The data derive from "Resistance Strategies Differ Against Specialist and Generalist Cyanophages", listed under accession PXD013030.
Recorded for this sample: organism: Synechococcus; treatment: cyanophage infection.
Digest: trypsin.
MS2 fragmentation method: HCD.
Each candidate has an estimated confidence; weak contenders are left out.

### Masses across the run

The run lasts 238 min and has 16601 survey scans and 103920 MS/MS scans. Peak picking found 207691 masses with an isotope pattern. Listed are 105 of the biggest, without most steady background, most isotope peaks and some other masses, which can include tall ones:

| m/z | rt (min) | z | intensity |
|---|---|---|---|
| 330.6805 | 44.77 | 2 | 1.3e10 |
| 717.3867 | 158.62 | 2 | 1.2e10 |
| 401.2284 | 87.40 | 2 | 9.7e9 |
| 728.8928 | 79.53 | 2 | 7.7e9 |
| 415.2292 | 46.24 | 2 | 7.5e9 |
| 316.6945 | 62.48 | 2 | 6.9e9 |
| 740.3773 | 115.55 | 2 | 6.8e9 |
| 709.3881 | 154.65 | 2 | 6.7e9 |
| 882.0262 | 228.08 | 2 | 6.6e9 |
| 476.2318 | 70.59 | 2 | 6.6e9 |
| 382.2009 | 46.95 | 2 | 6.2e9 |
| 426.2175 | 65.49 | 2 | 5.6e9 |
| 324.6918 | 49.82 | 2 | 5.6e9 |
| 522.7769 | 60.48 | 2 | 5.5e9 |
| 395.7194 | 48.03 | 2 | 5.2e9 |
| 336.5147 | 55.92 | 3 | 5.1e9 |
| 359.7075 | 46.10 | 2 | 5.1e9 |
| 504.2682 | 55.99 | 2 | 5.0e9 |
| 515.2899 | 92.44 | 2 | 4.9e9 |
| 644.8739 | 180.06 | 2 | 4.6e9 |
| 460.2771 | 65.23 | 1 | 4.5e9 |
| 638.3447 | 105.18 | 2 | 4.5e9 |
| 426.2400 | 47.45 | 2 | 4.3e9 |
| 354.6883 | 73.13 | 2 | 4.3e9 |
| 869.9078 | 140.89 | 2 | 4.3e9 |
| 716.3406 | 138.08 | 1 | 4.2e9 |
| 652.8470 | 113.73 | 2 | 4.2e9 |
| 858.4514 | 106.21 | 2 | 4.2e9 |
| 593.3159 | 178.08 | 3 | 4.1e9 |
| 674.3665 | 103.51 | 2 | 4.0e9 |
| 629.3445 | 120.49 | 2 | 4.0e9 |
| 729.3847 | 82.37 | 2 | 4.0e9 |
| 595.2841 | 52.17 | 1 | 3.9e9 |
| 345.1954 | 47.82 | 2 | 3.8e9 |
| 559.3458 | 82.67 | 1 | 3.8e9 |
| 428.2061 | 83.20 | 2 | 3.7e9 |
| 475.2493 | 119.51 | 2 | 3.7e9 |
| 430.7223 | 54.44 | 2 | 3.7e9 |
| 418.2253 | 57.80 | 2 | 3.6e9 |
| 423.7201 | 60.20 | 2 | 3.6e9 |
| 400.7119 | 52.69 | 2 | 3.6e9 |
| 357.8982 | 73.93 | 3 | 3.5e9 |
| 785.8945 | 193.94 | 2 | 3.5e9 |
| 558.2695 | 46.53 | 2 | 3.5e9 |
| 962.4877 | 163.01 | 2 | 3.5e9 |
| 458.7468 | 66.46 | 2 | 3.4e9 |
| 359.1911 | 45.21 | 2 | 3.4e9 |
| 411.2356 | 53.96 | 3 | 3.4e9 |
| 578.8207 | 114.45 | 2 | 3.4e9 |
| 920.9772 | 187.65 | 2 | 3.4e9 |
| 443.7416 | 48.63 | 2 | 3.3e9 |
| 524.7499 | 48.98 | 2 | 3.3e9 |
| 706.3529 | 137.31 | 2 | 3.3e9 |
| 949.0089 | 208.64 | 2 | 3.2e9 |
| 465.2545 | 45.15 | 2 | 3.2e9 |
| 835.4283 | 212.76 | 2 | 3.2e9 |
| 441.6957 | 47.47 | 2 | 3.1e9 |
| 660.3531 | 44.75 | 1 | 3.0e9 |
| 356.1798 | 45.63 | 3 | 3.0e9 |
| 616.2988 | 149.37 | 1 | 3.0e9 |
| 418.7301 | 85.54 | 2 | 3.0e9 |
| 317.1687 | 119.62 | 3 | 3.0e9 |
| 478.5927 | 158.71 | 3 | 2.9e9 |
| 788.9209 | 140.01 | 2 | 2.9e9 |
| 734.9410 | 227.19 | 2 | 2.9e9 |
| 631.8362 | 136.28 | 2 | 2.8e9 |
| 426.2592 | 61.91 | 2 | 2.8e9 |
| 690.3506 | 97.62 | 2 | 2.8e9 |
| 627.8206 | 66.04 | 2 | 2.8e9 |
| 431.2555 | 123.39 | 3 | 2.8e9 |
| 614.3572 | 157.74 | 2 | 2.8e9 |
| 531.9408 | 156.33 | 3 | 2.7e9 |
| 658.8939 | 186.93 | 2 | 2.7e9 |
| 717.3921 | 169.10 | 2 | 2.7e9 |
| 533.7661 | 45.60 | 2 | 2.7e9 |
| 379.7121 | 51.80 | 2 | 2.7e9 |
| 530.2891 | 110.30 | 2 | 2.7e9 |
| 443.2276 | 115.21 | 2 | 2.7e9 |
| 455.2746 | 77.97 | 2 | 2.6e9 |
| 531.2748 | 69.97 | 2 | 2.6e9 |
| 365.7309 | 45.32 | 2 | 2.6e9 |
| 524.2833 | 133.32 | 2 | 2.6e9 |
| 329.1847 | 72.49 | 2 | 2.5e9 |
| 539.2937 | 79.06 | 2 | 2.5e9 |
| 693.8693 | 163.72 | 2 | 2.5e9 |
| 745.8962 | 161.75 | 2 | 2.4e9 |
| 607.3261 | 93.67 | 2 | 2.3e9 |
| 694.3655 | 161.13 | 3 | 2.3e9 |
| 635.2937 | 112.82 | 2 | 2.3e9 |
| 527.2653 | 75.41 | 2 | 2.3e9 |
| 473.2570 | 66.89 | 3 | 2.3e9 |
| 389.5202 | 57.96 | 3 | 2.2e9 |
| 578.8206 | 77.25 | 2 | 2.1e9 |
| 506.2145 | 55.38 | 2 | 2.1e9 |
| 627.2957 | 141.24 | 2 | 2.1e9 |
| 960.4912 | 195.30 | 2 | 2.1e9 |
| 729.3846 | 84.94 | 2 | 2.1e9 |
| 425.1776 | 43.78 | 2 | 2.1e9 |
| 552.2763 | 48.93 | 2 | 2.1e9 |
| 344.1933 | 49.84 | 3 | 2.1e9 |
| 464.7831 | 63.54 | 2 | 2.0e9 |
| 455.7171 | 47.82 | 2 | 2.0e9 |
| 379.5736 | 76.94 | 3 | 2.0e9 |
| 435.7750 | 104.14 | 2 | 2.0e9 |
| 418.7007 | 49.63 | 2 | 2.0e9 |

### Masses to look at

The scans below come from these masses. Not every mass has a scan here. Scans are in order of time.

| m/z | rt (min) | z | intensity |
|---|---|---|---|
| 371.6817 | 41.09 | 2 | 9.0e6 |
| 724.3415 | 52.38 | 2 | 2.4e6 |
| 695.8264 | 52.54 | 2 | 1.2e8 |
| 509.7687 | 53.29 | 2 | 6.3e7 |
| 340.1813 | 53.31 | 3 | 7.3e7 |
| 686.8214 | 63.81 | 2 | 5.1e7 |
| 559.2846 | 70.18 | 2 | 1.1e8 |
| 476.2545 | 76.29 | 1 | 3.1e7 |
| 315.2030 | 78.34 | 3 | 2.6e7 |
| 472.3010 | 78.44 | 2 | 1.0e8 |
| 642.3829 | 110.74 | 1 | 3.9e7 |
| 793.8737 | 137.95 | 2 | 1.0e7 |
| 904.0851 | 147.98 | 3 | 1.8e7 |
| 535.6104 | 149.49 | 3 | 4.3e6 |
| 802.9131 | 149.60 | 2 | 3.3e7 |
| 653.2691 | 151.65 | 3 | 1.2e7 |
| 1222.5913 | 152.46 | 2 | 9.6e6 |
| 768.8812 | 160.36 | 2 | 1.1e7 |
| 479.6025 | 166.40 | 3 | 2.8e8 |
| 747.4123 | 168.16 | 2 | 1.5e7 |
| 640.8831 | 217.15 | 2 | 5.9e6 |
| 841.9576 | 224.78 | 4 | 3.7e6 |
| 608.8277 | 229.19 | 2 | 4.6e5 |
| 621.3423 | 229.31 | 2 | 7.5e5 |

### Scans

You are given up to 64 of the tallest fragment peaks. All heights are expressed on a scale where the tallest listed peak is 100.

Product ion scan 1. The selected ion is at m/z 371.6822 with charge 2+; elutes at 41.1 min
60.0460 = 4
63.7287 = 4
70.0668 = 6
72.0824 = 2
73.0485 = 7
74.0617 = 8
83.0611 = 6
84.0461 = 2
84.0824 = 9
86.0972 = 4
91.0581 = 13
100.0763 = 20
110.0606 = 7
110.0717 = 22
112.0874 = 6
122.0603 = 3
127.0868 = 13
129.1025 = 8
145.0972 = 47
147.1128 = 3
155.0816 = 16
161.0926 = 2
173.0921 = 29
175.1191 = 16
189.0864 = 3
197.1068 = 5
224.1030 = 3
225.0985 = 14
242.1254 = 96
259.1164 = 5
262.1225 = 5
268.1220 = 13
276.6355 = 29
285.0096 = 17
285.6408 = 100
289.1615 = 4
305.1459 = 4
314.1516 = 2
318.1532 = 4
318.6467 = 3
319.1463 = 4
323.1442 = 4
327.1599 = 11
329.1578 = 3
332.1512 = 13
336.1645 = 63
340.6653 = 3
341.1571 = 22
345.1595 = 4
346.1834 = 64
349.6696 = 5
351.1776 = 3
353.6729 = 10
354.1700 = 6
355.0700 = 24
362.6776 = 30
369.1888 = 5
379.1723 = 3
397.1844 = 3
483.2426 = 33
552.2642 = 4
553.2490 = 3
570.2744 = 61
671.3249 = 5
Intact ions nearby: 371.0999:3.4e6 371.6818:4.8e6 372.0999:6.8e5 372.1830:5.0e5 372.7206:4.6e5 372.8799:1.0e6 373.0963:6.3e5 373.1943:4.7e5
Top hit: ATSHGNR
Confidence in the match: 99%
Assigned peaks: {"H immonium": 110.0717, "R-17 immonium": 112.0874, "a2": 145.0972, "b2-18": 155.0816, "int TS-28": 161.0926, "b2": 173.0921, "y1": 175.1191, "int TS": 189.0864, "int SH": 225.0985, "y4(2+)": 242.1254, "y5-18(2+)": 276.6355, "y5(2+)": 285.6408, "y2": 289.1615, "y6-18(2+)": 327.1599, "y3-17": 329.1578, "y6(2+)": 336.1645, "y3": 346.1834, "precursor-18(2+)": 362.6776, "a4": 369.1888, "b4-18": 379.1723, "b4": 397.1844, "y4": 483.2426, "y5-18": 552.2642, "y5-17": 553.2490, "y5": 570.2744, "y6": 671.3249}

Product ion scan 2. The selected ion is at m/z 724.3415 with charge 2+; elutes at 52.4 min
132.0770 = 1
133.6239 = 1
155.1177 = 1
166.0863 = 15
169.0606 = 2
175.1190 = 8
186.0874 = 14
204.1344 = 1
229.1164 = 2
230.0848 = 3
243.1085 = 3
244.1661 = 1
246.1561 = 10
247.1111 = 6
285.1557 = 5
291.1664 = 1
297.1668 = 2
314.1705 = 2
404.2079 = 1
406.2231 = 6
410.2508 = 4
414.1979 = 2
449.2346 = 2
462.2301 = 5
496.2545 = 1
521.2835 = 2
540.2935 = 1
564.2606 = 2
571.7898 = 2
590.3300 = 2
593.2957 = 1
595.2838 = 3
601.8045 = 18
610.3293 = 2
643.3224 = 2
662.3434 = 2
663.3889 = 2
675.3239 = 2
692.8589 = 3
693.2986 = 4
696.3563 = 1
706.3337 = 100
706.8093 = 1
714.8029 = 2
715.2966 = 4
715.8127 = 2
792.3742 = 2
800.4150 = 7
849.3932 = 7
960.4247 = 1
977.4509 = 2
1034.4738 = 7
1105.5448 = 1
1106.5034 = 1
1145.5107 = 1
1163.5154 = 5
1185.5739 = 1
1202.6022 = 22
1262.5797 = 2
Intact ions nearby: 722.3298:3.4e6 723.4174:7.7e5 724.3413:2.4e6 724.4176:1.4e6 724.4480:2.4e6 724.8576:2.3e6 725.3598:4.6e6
Top hit: unassigned

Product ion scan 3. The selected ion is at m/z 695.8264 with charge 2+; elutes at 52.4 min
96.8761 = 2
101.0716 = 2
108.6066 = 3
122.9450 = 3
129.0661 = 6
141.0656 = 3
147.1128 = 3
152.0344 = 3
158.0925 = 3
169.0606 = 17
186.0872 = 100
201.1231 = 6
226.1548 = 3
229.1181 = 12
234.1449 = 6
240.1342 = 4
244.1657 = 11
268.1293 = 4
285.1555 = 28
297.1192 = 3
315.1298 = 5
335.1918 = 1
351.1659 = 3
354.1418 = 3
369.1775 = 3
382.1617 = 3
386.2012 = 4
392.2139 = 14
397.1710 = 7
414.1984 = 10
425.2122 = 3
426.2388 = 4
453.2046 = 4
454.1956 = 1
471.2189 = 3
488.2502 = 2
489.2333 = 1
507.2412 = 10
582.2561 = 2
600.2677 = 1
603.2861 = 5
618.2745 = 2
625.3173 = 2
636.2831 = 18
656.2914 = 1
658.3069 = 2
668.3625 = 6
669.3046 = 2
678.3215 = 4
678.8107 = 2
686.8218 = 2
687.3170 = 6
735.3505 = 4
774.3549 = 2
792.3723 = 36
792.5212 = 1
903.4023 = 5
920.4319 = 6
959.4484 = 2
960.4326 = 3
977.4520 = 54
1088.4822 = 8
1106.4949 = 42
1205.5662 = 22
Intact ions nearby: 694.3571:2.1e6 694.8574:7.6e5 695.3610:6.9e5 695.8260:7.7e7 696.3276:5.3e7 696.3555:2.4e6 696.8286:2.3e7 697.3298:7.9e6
Top hit: GQVEGQGVEDGTSK
Confidence in the match: 99%
Assigned peaks: {"Q immonium": 101.0716, "y1": 147.1128, "a2": 158.0925, "b2-17": 169.0606, "b2": 186.0872, "int VE-28": 201.1231, "int VE": 229.1181, "y2": 234.1449, "b3-17": 268.1293, "b3": 285.1555, "int EGQ-18": 297.1192, "int EGQ": 315.1298, "y3": 335.1918, "a4": 386.2012, "y4": 392.2139, "b4-17": 397.1710, "b4": 414.1984, "b5-18": 453.2046, "b5-17": 454.1956, "b5": 471.2189, "y10(2+)": 489.2333, "y5": 507.2412, "b6-17": 582.2561, "y12(2+)": 603.2861, "y6-18": 618.2745, "y6": 636.2831, "y13-18(2+)": 658.3069, "precursor-18(2+)": 686.8218, "precursor-17(2+)": 687.3170, "y7": 735.3505, "y8-18": 774.3549, "y8": 792.3723, "y9-17": 903.4023, "y9": 920.4319, "y10-18": 959.4484, "y10-17": 960.4326, "y10": 977.4520, "y11-18": 1088.4822, "y11": 1106.4949, "y12": 1205.5662}

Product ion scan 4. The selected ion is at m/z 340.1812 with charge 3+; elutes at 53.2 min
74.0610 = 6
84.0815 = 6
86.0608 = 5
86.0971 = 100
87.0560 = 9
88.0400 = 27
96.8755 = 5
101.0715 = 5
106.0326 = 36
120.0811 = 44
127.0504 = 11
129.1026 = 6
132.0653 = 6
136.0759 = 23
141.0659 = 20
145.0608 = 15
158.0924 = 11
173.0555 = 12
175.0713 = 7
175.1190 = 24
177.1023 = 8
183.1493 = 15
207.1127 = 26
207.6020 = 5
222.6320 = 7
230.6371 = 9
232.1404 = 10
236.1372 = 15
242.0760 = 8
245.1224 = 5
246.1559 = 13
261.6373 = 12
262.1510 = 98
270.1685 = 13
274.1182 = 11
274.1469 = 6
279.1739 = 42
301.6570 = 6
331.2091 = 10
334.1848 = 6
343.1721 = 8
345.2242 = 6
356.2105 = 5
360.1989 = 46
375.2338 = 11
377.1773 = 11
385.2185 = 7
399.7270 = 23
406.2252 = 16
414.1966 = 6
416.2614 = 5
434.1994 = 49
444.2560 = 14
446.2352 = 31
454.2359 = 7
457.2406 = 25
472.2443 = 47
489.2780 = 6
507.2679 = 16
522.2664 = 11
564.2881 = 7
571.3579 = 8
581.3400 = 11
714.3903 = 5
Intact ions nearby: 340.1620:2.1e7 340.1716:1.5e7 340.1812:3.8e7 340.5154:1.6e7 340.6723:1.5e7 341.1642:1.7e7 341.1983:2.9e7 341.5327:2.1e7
Top hit: LRDSIGDSR
Confidence in the match: 99%
Assigned peaks: {"L/I immonium": 86.0971, "D immonium": 88.0400, "y1-17": 158.0924, "y1": 175.1190, "y2-17": 245.1224, "y2": 262.1510, "y5(2+)": 274.1469, "y3": 377.1773, "b3": 385.2185, "b8-17(2+)": 414.1966, "y4": 434.1994, "b4-18": 454.2359}

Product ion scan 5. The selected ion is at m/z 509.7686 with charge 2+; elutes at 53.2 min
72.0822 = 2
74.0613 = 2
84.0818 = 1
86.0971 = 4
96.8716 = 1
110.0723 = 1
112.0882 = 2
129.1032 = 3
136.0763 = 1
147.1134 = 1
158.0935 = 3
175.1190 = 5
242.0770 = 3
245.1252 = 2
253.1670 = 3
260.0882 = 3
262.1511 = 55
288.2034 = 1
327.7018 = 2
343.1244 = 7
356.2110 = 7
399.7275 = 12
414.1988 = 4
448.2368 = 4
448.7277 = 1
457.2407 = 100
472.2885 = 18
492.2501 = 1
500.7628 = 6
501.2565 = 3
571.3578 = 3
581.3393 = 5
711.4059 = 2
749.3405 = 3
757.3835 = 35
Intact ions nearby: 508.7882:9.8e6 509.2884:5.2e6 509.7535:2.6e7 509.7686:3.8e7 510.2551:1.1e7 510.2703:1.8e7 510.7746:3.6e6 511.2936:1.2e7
Top hit: LRDSIGDSR
Confidence in the match: 90%
Assigned peaks: {"L/I immonium": 86.0971, "R-17 immonium": 112.0882, "y1-17": 158.0935, "y1": 175.1190, "int GDS-18": 242.0770, "y2-17": 245.1252, "b2-17": 253.1670, "int GDS": 260.0882, "y2": 262.1511, "b8-17(2+)": 414.1988, "precursor-18(2+)": 500.7628, "precursor-17(2+)": 501.2565, "y7": 749.3405, "b7": 757.3835}

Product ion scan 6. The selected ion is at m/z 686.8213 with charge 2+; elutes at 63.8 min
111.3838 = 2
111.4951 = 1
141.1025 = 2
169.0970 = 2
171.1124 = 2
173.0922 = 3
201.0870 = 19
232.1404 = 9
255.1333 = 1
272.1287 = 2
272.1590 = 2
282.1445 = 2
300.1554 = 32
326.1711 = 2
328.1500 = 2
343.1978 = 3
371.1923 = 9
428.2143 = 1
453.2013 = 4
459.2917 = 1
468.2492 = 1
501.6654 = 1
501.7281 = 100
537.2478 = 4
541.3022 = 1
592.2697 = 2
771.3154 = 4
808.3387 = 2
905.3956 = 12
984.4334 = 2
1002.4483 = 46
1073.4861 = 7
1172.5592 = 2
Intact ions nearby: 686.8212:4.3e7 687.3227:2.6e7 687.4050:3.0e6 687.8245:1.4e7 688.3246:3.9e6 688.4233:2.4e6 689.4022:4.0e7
Top hit: AEVAPPSETSGN[+0.9840]GR
Confidence in the match: 95%
Assigned peaks: {"int AP-28": 141.1025, "int AP": 169.0970, "int VA": 171.1124, "a2": 173.0922, "b2": 201.0870, "y2": 232.1404, "a3": 272.1590, "b3-18": 282.1445, "b3": 300.1554, "a4": 343.1978, "b4": 371.1923, "y9(2+)": 453.2013, "b5": 468.2492, "y10(2+)": 501.7281, "y11(2+)": 537.2478, "y6": 592.2697, "y8": 808.3387, "y9": 905.3956, "y10-18": 984.4334, "y10": 1002.4483, "y11": 1073.4861, "y12": 1172.5592}

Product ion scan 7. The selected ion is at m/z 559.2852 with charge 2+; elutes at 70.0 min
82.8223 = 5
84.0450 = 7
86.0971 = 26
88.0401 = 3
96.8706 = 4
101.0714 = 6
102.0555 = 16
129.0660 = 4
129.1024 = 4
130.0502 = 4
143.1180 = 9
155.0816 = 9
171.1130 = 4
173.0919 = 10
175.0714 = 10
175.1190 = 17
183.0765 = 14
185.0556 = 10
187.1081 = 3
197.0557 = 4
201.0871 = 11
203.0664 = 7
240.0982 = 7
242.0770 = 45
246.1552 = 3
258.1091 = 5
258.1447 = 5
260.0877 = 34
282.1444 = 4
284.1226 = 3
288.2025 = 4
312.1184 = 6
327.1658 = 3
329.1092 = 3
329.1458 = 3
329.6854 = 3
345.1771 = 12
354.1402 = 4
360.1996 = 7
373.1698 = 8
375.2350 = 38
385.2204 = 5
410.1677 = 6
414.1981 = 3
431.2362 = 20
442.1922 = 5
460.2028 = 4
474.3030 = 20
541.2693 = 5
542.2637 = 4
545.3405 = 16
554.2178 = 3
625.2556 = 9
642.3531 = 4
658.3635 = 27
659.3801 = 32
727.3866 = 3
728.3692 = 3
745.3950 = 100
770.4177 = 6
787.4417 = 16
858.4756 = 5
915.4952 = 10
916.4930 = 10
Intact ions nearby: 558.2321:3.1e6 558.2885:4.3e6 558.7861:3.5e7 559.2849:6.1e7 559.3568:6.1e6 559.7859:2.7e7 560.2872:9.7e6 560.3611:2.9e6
Top hit: DSGLSVQANAR
Confidence in the match: 99%
Assigned peaks: {"Q-17 immonium": 84.0450, "L/I immonium": 86.0971, "a1": 88.0401, "Q immonium": 101.0714, "int GL-28": 143.1180, "int GL": 171.1130, "a2": 175.0714, "y1": 175.1190, "b2-18": 185.0556, "int SV": 187.1081, "b2": 203.0664, "b3-18": 242.0770, "y2": 246.1552, "int SGL": 258.1447, "b3": 260.0877, "y6(2+)": 329.6854, "a4": 345.1771, "y3": 360.1996, "b4": 373.1698, "y4": 431.2362, "b5-18": 442.1922, "b5": 460.2028, "y5-17": 542.2637, "y6": 658.3635, "y7-18": 727.3866, "y7-17": 728.3692, "y7": 745.3950, "y8": 858.4756, "y9": 915.4952, "y9+i": 916.4930}
Likely interfering peptide: EAEQNAVSLR (2+), giving b2 201.0871, y2 288.2025, y3 375.2350, y4 474.3030, y5 545.3405, y6 659.3801, y7 787.4417

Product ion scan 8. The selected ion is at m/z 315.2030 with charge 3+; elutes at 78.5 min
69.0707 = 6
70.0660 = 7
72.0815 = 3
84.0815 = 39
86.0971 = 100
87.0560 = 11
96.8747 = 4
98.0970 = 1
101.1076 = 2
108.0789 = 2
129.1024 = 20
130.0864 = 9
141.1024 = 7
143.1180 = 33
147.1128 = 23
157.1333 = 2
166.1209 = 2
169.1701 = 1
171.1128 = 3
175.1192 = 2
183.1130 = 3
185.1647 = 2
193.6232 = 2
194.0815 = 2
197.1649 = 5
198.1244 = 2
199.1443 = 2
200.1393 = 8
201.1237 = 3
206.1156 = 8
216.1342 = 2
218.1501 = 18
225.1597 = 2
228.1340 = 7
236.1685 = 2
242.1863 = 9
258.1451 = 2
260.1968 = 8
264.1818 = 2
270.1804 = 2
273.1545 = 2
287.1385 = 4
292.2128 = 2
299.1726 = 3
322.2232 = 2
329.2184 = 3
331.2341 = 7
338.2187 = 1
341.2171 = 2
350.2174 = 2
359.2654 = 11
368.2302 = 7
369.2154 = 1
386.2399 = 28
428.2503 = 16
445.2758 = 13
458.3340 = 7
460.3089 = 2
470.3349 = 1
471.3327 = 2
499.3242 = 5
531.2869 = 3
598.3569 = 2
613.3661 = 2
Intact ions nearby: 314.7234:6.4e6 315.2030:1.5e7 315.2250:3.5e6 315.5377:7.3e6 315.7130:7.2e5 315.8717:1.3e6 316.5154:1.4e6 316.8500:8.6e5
Top hit: KSLGINLAK
Confidence in the match: 99%
Assigned peaks: {"K-17 immonium": 84.0815, "L/I immonium": 86.0971, "N immonium": 87.0560, "a1": 101.1076, "y1-18": 129.1024, "y1-17": 130.0864, "int LG-28": 143.1180, "y1": 147.1128, "y3(2+)": 166.1209, "int LG": 171.1128, "b4(2+)": 193.6232, "b2-18": 198.1244, "y2-18": 200.1393, "y2-17": 201.1237, "b2": 216.1342, "y2": 218.1501, "int IN": 228.1340, "int SLG": 258.1451, "int NLA": 299.1726, "b3": 329.2184, "y3": 331.2341, "int INL": 341.2171, "b4-18": 368.2302, "b4-17": 369.2154, "b4": 386.2399, "y4-17": 428.2503, "y4": 445.2758, "a5": 471.3327, "b5": 499.3242, "y6-17": 598.3569, "b6": 613.3661}

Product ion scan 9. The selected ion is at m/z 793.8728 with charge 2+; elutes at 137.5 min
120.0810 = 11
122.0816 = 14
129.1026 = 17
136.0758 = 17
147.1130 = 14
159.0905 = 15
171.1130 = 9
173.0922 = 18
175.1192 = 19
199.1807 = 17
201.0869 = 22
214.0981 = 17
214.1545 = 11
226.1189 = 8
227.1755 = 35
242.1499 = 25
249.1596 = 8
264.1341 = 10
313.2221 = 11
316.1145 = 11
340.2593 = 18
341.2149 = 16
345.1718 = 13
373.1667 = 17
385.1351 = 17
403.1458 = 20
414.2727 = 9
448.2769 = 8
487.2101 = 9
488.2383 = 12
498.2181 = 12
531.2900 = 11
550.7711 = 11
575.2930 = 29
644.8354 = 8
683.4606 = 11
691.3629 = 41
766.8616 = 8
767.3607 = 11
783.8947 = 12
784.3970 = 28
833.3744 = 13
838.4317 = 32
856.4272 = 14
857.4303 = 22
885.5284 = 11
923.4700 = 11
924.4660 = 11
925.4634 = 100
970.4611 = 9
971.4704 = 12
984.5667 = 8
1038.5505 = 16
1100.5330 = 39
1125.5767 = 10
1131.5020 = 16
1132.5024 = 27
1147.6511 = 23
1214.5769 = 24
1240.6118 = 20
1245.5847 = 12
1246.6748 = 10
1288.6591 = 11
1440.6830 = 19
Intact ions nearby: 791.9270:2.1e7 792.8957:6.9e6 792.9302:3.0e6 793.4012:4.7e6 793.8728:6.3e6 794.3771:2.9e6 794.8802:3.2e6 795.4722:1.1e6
Top hit: WWNPAVENQATDR
Confidence in the match: 90%
Assigned peaks: {"W immonium": 159.0905, "y1": 175.1192, "a2": 345.1718, "b2": 373.1667, "b3": 487.2101, "y10(2+)": 550.7711, "y7": 833.3744, "y10": 1100.5330, "y11": 1214.5769}
Likely interfering peptide: LGAVVYVSDIRPAVK (2+), giving y1 147.1130, b2 171.1130, b3 242.1499, y4 414.2727, y6 683.4606, y10 1147.6511

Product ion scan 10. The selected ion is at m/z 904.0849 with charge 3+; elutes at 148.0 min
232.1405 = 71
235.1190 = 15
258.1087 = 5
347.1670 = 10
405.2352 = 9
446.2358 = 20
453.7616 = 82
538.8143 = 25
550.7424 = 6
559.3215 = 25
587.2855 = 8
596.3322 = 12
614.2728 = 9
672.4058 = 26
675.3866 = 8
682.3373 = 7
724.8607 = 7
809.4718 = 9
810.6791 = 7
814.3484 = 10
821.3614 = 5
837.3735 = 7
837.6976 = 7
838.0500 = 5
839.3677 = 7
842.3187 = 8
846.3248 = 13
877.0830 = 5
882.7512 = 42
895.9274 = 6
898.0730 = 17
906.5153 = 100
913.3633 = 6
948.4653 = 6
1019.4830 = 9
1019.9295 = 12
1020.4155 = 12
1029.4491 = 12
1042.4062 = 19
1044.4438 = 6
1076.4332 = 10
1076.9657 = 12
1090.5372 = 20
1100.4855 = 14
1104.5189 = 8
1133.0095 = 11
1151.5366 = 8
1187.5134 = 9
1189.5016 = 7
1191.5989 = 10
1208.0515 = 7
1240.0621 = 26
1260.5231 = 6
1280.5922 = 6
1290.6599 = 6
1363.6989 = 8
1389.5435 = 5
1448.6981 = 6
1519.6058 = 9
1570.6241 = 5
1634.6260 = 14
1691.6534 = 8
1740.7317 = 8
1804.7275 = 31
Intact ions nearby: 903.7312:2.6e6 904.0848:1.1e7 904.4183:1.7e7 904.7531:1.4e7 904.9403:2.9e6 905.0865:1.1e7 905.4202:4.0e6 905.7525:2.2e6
Top hit: ARFEM[+15.9949]YSQASC[+57.0215]GDDGLPHLIVDGR
Confidence in the match: 99%
Assigned peaks: {"y2": 232.1405, "int PH": 235.1190, "y3": 347.1670, "y7(2+)": 405.2352, "y4": 446.2358, "y8(2+)": 453.7616, "y10(2+)": 538.8143, "b9(2+)": 550.7424, "y5": 559.3215, "y11(2+)": 596.3322, "y6": 672.4058, "int PHLIVD": 675.3866, "y7": 809.4718, "b6": 814.3484, "b15(2+)": 846.3248, "precursor-64(3+)": 882.7512, "precursor-18(3+)": 898.0730, "y8": 906.5153, "b18(2+)": 1019.9295, "b8": 1029.4491, "b9": 1100.4855, "b20(2+)": 1133.0095, "b10": 1187.5134, "b22(2+)": 1240.0621, "y13": 1363.6989, "b13": 1519.6058, "b14-64": 1570.6241, "b14": 1634.6260, "b15": 1691.6534, "b16-64": 1740.7317, "b16": 1804.7275}

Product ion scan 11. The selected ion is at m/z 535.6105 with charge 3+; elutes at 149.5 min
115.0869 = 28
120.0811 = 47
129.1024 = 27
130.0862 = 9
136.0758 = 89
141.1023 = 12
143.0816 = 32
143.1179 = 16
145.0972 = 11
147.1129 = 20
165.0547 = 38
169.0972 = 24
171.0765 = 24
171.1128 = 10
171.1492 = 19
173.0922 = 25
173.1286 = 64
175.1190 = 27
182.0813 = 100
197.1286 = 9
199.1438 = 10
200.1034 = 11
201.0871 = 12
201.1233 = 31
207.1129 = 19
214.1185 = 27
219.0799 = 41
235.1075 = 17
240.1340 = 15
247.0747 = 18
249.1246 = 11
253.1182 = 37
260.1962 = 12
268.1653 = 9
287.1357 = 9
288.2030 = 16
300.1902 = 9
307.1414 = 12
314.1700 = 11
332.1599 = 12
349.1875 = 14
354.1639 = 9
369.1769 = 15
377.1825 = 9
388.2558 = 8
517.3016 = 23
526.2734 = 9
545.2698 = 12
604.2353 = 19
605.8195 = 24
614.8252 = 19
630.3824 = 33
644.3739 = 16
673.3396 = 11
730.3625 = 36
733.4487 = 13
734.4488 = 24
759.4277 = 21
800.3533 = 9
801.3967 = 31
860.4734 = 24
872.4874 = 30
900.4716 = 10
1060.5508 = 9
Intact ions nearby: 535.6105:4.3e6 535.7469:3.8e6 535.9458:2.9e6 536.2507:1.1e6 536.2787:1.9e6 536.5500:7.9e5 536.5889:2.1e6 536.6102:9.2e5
Top hit: AAAYPAAETELEQLK
Confidence in the match: 99%
Assigned peaks: {"a2": 115.0869, "y1-18": 129.1024, "y1-17": 130.0862, "Y immonium": 136.0758, "b2": 143.0816, "y1": 147.1129, "b3": 214.1185, "int PAA": 240.1340, "y2": 260.1962, "int AYP": 332.1599, "a4": 349.1875, "int PAAE": 369.1769, "b4": 377.1825, "y3": 388.2558, "y4": 517.3016, "b6": 545.2698, "y11-18(2+)": 605.8195, "y11(2+)": 614.8252, "y5": 630.3824, "y6": 759.4277, "y7": 860.4734, "y9": 1060.5508}

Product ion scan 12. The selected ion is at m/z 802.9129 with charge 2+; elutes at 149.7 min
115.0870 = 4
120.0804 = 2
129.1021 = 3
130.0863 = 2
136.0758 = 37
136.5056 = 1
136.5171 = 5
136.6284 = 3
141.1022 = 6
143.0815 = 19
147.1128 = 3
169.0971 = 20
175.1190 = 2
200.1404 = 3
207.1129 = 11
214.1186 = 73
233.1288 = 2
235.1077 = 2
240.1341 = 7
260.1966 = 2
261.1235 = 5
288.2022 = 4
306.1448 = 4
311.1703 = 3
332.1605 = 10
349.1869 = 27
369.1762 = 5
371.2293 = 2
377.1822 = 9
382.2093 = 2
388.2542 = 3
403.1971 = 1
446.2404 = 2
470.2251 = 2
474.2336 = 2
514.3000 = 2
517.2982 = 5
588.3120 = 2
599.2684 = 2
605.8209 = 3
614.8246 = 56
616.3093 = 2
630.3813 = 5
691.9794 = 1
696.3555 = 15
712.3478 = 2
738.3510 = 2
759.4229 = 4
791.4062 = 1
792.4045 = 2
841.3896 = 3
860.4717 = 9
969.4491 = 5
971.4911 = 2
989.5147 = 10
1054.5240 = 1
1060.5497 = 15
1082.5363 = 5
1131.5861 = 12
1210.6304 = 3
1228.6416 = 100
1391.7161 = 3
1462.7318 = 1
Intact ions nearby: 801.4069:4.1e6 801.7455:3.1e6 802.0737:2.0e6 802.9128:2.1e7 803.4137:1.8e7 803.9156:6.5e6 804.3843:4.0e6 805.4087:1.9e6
Same neutral mass as scan 11, in a different charge state and at about the same time. Shared peaks include that scan's y2, y3, y4, y5, y6, y7, y9 and y11(2+).
Top hit: AAAYPAAETELEQLK
Confidence in the match: 99%
Assigned peaks: {"a2": 115.0870, "y1-18": 129.1021, "y1-17": 130.0863, "Y immonium": 136.0758, "int PA-28": 141.1022, "b2": 143.0815, "y1": 147.1128, "int PA": 169.0971, "int AY-28": 207.1129, "b3": 214.1186, "int YP-28": 233.1288, "int AY": 235.1077, "int PAA": 240.1341, "y2": 260.1966, "int YP": 261.1235, "int AAY": 306.1448, "int AYP": 332.1605, "a4": 349.1869, "int PAAE": 369.1762, "y3-17": 371.2293, "b4": 377.1822, "y3": 388.2542, "int AAYP": 403.1971, "a5": 446.2404, "int PAAET": 470.2251, "b5": 474.2336, "y4": 517.2982, "a7": 588.3120, "int PAAETE": 599.2684, "y11-18(2+)": 605.8209, "y11(2+)": 614.8246, "b7": 616.3093, "y5": 630.3813, "y12(2+)": 696.3555, "y6": 759.4229, "y7": 860.4717, "y8": 989.5147, "y9": 1060.5497, "y10": 1131.5861, "y11-18": 1210.6304, "y11": 1228.6416, "y12": 1391.7161, "y13": 1462.7318}

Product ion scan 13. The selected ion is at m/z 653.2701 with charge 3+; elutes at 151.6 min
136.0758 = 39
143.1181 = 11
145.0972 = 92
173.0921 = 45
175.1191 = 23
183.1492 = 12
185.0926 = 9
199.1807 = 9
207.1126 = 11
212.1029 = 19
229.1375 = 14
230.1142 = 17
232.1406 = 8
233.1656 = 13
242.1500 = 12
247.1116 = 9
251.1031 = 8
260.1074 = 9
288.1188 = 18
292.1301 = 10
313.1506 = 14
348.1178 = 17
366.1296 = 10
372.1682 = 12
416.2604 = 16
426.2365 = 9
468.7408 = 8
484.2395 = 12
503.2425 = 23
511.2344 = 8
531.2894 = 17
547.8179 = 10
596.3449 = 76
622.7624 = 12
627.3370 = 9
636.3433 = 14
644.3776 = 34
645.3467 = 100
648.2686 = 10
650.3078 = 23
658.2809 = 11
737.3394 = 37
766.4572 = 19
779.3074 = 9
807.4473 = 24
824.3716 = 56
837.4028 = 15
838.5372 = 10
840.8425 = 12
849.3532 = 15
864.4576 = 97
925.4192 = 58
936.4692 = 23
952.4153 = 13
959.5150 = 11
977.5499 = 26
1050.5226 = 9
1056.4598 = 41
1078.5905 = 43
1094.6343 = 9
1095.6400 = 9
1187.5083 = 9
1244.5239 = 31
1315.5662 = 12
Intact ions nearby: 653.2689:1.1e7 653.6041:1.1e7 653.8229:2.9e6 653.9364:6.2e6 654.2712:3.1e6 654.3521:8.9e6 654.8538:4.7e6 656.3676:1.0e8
Top hit: no reliable match

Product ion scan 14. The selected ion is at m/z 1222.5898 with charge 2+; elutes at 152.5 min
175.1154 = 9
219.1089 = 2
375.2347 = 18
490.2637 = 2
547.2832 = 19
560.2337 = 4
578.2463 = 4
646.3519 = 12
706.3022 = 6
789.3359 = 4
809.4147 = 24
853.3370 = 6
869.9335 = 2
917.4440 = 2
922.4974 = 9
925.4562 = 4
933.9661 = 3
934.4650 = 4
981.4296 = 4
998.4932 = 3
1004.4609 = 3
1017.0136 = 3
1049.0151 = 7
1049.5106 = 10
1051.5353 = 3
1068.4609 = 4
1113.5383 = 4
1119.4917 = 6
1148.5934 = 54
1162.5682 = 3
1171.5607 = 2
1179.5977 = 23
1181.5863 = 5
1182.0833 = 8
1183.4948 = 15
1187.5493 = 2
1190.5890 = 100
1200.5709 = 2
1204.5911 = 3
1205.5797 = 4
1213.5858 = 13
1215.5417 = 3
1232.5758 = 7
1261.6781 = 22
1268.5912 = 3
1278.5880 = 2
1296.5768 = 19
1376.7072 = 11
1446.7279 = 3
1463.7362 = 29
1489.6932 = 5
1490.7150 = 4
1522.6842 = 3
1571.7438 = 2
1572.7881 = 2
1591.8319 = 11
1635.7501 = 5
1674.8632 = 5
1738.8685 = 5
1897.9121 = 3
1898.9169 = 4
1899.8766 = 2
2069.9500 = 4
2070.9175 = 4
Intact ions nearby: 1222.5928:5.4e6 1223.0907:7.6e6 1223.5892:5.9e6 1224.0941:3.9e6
Top hit: AFETEQM[+15.9949]KSDLPEIYVGDTVR
Confidence in the match: 99%
Assigned peaks: {"b2": 219.1089, "y3": 375.2347, "y4": 490.2637, "y5": 547.2832, "b5-18": 560.2337, "b5": 578.2463, "y6": 646.3519, "b6": 706.3022, "b7-64": 789.3359, "y7": 809.4147, "b7": 853.3370, "y15(2+)": 869.9335, "y8": 922.4974, "y16-17(2+)": 925.4562, "y16(2+)": 933.9661, "y16(2+)+i": 934.4650, "b8": 981.4296, "y17(2+)": 998.4932, "b9-64": 1004.4609, "y18-64(2+)": 1017.0136, "y18(2+)": 1049.0151, "y18(2+)+i": 1049.5106, "y9": 1051.5353, "b9": 1068.4609, "y19(2+)": 1113.5383, "b10-64": 1119.4917, "y10": 1148.5934, "b10": 1183.4948, "precursor-64(2+)": 1190.5890, "precursor-18(2+)": 1213.5858, "b11-64": 1232.5758, "y11": 1261.6781, "b11": 1296.5768, "y12": 1376.7072, "y13-17": 1446.7279, "y13": 1463.7362, "b13": 1522.6842, "y14": 1591.8319, "b14": 1635.7501, "y15-64": 1674.8632, "y15": 1738.8685, "b16": 1897.9121, "b16+i": 1898.9169, "b18": 2069.9500}

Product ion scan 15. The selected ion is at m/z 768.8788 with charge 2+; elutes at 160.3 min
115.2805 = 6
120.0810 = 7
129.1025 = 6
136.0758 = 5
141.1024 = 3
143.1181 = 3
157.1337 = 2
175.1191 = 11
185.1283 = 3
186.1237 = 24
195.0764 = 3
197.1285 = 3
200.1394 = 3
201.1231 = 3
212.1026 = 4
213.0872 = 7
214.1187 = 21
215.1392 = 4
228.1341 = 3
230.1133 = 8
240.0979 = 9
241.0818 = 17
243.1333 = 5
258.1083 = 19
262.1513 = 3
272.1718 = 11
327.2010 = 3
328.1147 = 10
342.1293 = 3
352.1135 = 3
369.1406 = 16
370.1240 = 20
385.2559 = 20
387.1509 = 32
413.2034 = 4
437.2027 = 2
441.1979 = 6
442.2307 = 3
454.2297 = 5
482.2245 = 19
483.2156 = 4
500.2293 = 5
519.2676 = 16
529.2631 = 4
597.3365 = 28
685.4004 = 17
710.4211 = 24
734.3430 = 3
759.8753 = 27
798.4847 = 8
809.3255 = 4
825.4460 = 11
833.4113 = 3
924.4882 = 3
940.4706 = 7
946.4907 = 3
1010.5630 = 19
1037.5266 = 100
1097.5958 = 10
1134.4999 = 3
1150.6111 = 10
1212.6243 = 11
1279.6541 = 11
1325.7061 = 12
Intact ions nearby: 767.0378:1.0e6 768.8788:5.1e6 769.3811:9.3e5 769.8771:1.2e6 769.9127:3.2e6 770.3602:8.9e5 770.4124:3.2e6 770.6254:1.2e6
Top hit: QEELPDDLPDLPR
Confidence in the match: 99%
Assigned peaks: {"y1": 175.1191, "int PD": 213.0872, "int EL-28": 215.1392, "a2": 230.1133, "b2-18": 240.0979, "b2-17": 241.0818, "int EL": 243.1333, "b2": 258.1083, "y2": 272.1718, "int PDD": 328.1147, "b3-18": 369.1406, "b3-17": 370.1240, "y3": 385.2559, "b3": 387.1509, "int LPDD": 441.1979, "b4-18": 482.2245, "y9(2+)": 519.2676, "y5": 597.3365, "y6": 710.4211, "precursor-18(2+)": 759.8753, "b7-18": 809.3255, "y7": 825.4460, "y8": 940.4706, "y9": 1037.5266, "b10-18": 1134.4999, "y10": 1150.6111, "y11": 1279.6541}

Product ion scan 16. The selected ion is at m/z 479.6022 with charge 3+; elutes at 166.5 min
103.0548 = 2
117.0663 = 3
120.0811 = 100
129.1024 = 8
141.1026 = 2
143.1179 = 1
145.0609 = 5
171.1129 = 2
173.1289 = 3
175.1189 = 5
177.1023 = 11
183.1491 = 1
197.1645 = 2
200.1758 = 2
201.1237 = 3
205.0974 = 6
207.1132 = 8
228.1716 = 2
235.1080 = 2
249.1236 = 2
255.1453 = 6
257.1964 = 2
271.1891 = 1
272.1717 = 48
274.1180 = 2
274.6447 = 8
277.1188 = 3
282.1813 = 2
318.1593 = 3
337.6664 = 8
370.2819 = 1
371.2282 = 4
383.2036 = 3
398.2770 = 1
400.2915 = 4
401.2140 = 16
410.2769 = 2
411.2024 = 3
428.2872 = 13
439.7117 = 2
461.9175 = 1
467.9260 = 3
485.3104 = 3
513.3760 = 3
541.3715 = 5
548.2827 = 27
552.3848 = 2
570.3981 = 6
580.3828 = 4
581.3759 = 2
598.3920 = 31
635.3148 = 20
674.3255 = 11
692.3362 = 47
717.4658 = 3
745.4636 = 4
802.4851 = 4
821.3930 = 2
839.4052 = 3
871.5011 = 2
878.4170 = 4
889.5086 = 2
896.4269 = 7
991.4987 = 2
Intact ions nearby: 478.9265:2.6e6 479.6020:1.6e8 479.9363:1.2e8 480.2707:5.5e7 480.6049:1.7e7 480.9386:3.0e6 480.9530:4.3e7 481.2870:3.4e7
Top hit: KVSILGFGSFEPR
Confidence in the match: 99%
Assigned peaks: {"int GS-28": 117.0663, "F immonium": 120.0811, "int LG-28": 143.1179, "int GS": 145.0609, "int LG": 171.1129, "int SI-28": 173.1289, "y1": 175.1189, "int GF-28": 177.1023, "a2": 200.1758, "int SI": 201.1237, "int GF": 205.0974, "int SF-28": 207.1132, "b2": 228.1716, "int SF": 235.1080, "int FE-28": 249.1236, "y2-17": 255.1453, "b5(2+)": 271.1891, "y2": 272.1717, "y4(2+)": 274.6447, "int FE": 277.1188, "y5(2+)": 318.1593, "y6-18(2+)": 337.6664, "int SILG": 371.2282, "y3-18": 383.2036, "a4": 400.2915, "y3": 401.2140, "b4-18": 410.2769, "y7-18(2+)": 411.2024, "b4": 428.2872, "y8-18(2+)": 439.7117, "a5": 513.3760, "b5": 541.3715, "y4": 548.2827, "a6": 570.3981, "b6-18": 580.3828, "b6": 598.3920, "y5": 635.3148, "y6-18": 674.3255, "y6": 692.3362, "a7": 717.4658, "b7": 745.4636, "b8": 802.4851, "y7-18": 821.3930, "y7": 839.4052, "b9-18": 871.5011, "y8-18": 878.4170, "b9": 889.5086, "y8": 896.4269, "y9-18": 991.4987}

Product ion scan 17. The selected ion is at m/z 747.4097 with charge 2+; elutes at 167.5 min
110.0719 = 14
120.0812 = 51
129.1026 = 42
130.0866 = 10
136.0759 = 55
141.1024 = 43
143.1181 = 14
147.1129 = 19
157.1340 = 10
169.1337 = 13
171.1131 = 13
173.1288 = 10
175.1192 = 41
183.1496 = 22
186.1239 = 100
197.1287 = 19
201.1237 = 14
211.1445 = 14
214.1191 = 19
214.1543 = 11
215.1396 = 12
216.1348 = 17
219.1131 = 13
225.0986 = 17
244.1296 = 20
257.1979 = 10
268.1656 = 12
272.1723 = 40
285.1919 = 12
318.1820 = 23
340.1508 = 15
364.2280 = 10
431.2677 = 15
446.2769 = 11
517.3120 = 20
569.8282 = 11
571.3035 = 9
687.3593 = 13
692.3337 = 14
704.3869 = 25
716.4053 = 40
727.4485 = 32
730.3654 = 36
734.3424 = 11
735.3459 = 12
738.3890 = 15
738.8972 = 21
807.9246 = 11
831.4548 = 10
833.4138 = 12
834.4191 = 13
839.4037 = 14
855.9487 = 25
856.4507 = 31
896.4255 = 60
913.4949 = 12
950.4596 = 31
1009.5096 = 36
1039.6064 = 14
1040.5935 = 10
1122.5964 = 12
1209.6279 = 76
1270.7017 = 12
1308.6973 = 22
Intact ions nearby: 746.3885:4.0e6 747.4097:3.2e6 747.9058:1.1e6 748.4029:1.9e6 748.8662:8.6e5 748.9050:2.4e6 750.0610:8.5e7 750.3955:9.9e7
Against scan 16, this peptide measures about 57.02 Da heavier. Recurring here: that scan's y1, y2, y6, y7 and y8. Shifted by that mass: that scan's b2 to 285.1919.
Top hit: K[+57.0215]VSILGFGSFEPR
Confidence in the match: 70%
Lower-ranked matches: [+57.0215]-KVSILGFGSFEPR [15%]
The fragments leave the site open.
Assigned peaks (top candidate): {"F immonium": 120.0812, "y1": 175.1192, "a2": 257.1979, "b2-17": 268.1656, "y2": 272.1723, "b2": 285.1919, "int LGF": 318.1820, "int ILGF": 431.2677, "y6": 692.3337, "precursor-17(2+)": 738.8972, "y7": 839.4037, "y8": 896.4255, "y9": 1009.5096, "y10": 1122.5964, "y11": 1209.6279, "y12": 1308.6973}

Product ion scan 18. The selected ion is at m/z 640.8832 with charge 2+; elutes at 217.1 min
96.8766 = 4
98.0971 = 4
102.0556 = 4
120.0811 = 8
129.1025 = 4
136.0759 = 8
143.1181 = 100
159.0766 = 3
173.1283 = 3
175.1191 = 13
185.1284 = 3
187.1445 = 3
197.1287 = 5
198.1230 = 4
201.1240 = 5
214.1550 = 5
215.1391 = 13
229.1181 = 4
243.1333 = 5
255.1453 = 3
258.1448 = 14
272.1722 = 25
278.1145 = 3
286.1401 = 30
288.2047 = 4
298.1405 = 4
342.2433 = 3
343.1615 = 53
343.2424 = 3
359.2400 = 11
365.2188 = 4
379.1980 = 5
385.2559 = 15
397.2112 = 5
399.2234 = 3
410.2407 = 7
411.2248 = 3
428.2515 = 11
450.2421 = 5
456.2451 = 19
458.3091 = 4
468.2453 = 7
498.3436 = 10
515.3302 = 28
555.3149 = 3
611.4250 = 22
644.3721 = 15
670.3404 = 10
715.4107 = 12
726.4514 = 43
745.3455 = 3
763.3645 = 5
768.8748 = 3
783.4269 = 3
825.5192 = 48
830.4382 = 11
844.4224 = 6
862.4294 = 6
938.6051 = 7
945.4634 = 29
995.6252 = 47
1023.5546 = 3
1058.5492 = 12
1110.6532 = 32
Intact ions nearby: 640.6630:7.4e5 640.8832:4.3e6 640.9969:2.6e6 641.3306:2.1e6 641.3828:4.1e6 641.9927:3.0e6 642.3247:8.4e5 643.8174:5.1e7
Top hit: [+57.0215]-LDGLVDLIIPR
Confidence in the match: 85%
Assigned peaks: {"a1": 143.1181, "y1": 175.1191, "int DL-28": 201.1240, "int DL": 229.1181, "y2-17": 255.1453, "a2": 258.1448, "y2": 272.1722, "b2": 286.1401, "b3": 343.1615, "y3": 385.2559, "a4": 428.2515, "b4": 456.2451, "y4": 498.3436, "b5": 555.3149, "y5": 611.4250, "b6": 670.3404, "y6": 726.4514, "b7": 783.4269, "y7": 825.5192, "y8": 938.6051, "y9": 995.6252, "y10": 1110.6532}

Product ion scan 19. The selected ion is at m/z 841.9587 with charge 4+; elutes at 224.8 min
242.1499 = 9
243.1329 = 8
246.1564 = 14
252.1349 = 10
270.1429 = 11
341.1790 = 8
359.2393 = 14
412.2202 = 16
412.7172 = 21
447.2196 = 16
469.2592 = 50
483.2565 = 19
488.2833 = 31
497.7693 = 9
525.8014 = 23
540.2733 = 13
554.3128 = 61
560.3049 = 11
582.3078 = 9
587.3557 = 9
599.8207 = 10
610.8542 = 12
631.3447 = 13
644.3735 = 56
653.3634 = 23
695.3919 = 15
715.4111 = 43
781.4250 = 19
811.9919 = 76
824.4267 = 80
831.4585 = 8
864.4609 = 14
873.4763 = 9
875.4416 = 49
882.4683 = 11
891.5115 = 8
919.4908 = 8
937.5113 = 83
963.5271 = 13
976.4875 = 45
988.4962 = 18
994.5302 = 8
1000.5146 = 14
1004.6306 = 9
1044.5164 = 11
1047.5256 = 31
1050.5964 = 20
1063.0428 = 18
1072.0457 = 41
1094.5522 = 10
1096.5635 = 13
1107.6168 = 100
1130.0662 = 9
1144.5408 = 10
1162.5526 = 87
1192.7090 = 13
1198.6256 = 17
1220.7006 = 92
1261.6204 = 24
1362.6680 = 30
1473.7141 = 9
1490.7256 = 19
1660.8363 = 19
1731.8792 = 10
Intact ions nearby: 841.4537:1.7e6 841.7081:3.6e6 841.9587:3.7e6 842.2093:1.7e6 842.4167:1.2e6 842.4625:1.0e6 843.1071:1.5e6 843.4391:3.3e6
Top hit: RQPEALELIGLPATAAAGLQTVDATC[+57.0215]AGVELAR as its M+2 isotope
Confidence in the match: 90%
Assigned peaks: {"int LQ": 242.1499, "int LE": 243.1329, "y2": 246.1564, "int PAT-18": 252.1349, "int PAT": 270.1429, "y3": 359.2393, "int PATAA": 412.2202, "b7(2+)": 412.7172, "b8(2+)": 469.2592, "int PATAAA": 483.2565, "y4": 488.2833, "b9(2+)": 525.8014, "b10(2+)": 554.3128, "y5": 587.3557, "b11(2+)": 610.8542, "y6": 644.3735, "y7": 715.4111, "b7": 824.4267, "y8": 875.4416, "b8": 937.5113, "y9": 976.4875, "y10": 1047.5256, "b9": 1050.5964, "y22-18(2+)": 1063.0428, "y22(2+)": 1072.0457, "b10": 1107.6168, "y11-18": 1144.5408, "y11": 1162.5526, "a11": 1192.7090, "b11": 1220.7006, "y12": 1261.6204, "y13": 1362.6680, "y14-17": 1473.7141, "y14": 1490.7256, "y16": 1660.8363, "y17": 1731.8792}

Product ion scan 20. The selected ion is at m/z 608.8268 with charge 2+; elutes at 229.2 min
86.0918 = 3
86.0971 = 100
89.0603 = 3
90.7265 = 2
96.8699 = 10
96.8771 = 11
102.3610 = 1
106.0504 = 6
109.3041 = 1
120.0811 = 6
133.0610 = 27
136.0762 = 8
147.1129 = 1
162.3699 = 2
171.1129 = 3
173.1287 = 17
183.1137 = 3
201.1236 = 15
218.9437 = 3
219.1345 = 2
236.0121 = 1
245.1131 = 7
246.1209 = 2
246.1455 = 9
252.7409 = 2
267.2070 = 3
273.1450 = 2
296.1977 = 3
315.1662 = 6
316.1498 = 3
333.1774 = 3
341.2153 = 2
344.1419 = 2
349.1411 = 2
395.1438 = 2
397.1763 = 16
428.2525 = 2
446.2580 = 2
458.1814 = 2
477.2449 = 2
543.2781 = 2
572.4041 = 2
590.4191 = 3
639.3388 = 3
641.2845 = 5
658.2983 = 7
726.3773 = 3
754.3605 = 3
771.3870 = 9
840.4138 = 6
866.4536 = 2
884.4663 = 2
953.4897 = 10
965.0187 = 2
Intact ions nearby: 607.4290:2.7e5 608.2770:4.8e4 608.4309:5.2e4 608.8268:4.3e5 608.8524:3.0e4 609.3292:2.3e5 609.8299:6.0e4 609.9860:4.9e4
Top hit: DN[+0.9840]LSNLLLSLGG
Confidence in the match: 95%
Assigned peaks: {"L/I immonium": 86.0971, "y2": 133.0610, "int LG": 171.1129, "int LS-28": 173.1287, "int LS-18": 183.1137, "int LS": 201.1236, "y3": 246.1455, "y4-18": 315.1662, "a3": 316.1498, "y4": 333.1774, "int NLL": 341.2153, "b3": 344.1419, "y5-18": 428.2525, "y5": 446.2580, "b6-17": 641.2845, "b6": 658.2983, "b7-17": 754.3605, "b7": 771.3870, "b8-18": 866.4536, "b8": 884.4663, "b9-18": 953.4897}

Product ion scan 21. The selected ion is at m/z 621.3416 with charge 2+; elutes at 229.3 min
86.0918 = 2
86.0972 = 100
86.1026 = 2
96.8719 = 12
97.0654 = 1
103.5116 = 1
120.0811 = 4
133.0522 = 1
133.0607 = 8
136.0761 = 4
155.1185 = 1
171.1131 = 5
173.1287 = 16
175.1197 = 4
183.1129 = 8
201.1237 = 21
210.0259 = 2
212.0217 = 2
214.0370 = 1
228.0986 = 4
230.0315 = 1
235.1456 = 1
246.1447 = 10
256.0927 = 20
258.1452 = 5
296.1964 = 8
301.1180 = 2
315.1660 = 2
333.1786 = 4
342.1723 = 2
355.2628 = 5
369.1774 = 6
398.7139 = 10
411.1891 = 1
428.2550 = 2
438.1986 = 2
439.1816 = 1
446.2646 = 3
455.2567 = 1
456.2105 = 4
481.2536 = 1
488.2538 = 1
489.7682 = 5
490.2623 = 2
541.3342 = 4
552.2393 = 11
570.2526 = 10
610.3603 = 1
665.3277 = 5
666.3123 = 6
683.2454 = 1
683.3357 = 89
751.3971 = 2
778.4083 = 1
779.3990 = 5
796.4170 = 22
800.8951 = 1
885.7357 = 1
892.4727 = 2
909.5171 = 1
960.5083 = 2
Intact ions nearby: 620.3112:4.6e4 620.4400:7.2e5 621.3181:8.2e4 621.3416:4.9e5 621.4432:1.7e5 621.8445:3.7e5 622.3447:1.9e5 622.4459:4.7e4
Against scan 20, the neutral mass is about 25.03 Da heavier. Recurring here: that scan's y2, y3, y4 and y5. Moved by the same mass: scan 20's b3 to 369.1774, b6 to 683.3357, b7 to 796.4170, b8 to 909.5171.
Top hit: [+26.0157]-DNLSNLLLSLGG
Confidence in the match: 55%
Assigned peaks: {"L/I immonium": 86.0972, "y2": 133.0607, "int LG": 171.1131, "int LS-28": 173.1287, "int LS-18": 183.1129, "int LS": 201.1237, "a2": 228.0986, "y3": 246.1447, "b2": 256.0927, "int SLG": 258.1452, "y4-18": 315.1660, "y4": 333.1786, "b3": 369.1774, "y5-18": 428.2550, "b4-18": 438.1986, "b4-17": 439.1816, "y5": 446.2646, "b4": 456.2105, "y6-18": 541.3342, "b5-18": 552.2393, "b5": 570.2526, "b6-18": 665.3277, "b6-17": 666.3123, "b6": 683.3357, "b7-18": 778.4083, "b7-17": 779.3990, "b7": 796.4170, "b8-17": 892.4727, "b8": 909.5171}

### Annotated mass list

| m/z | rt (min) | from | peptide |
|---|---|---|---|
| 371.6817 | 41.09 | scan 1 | ATSHGNR |
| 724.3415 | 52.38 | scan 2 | no label |
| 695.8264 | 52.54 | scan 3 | GQVEGQGVEDGTSK |
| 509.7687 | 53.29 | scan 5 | LRDSIGDSR |
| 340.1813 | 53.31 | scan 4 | LRDSIGDSR |
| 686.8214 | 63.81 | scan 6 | AEVAPPSETSGN[+0.9840]GR |
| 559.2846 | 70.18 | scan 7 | DSGLSVQANAR |
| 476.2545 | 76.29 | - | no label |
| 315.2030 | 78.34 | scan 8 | KSLGINLAK |
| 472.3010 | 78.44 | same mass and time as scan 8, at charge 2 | KSLGINLAK |
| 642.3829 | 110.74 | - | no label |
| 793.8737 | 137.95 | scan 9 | WWNPAVENQATDR |
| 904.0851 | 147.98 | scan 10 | ARFEM[+15.9949]YSQASC[+57.0215]GDDGLPHLIVDGR |
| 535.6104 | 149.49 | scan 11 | AAAYPAAETELEQLK |
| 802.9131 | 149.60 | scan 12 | AAAYPAAETELEQLK |
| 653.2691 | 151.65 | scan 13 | no label |
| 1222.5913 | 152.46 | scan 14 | AFETEQM[+15.9949]KSDLPEIYVGDTVR |
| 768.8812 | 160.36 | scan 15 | QEELPDDLPDLPR |
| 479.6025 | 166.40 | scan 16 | KVSILGFGSFEPR |
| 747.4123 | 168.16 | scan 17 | K[+57.0215]VSILGFGSFEPR (site uncertain) |
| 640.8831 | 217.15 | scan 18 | [+57.0215]-LDGLVDLIIPR |
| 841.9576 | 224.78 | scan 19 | RQPEALELIGLPATAAAGLQTVDATC[+57.0215]AGVELAR as its M+2 isotope |
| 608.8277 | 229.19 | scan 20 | DN[+0.9840]LSNLLLSLGG |
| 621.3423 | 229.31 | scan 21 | [+26.0157]-DNLSNLLLSLGG (uncertain) |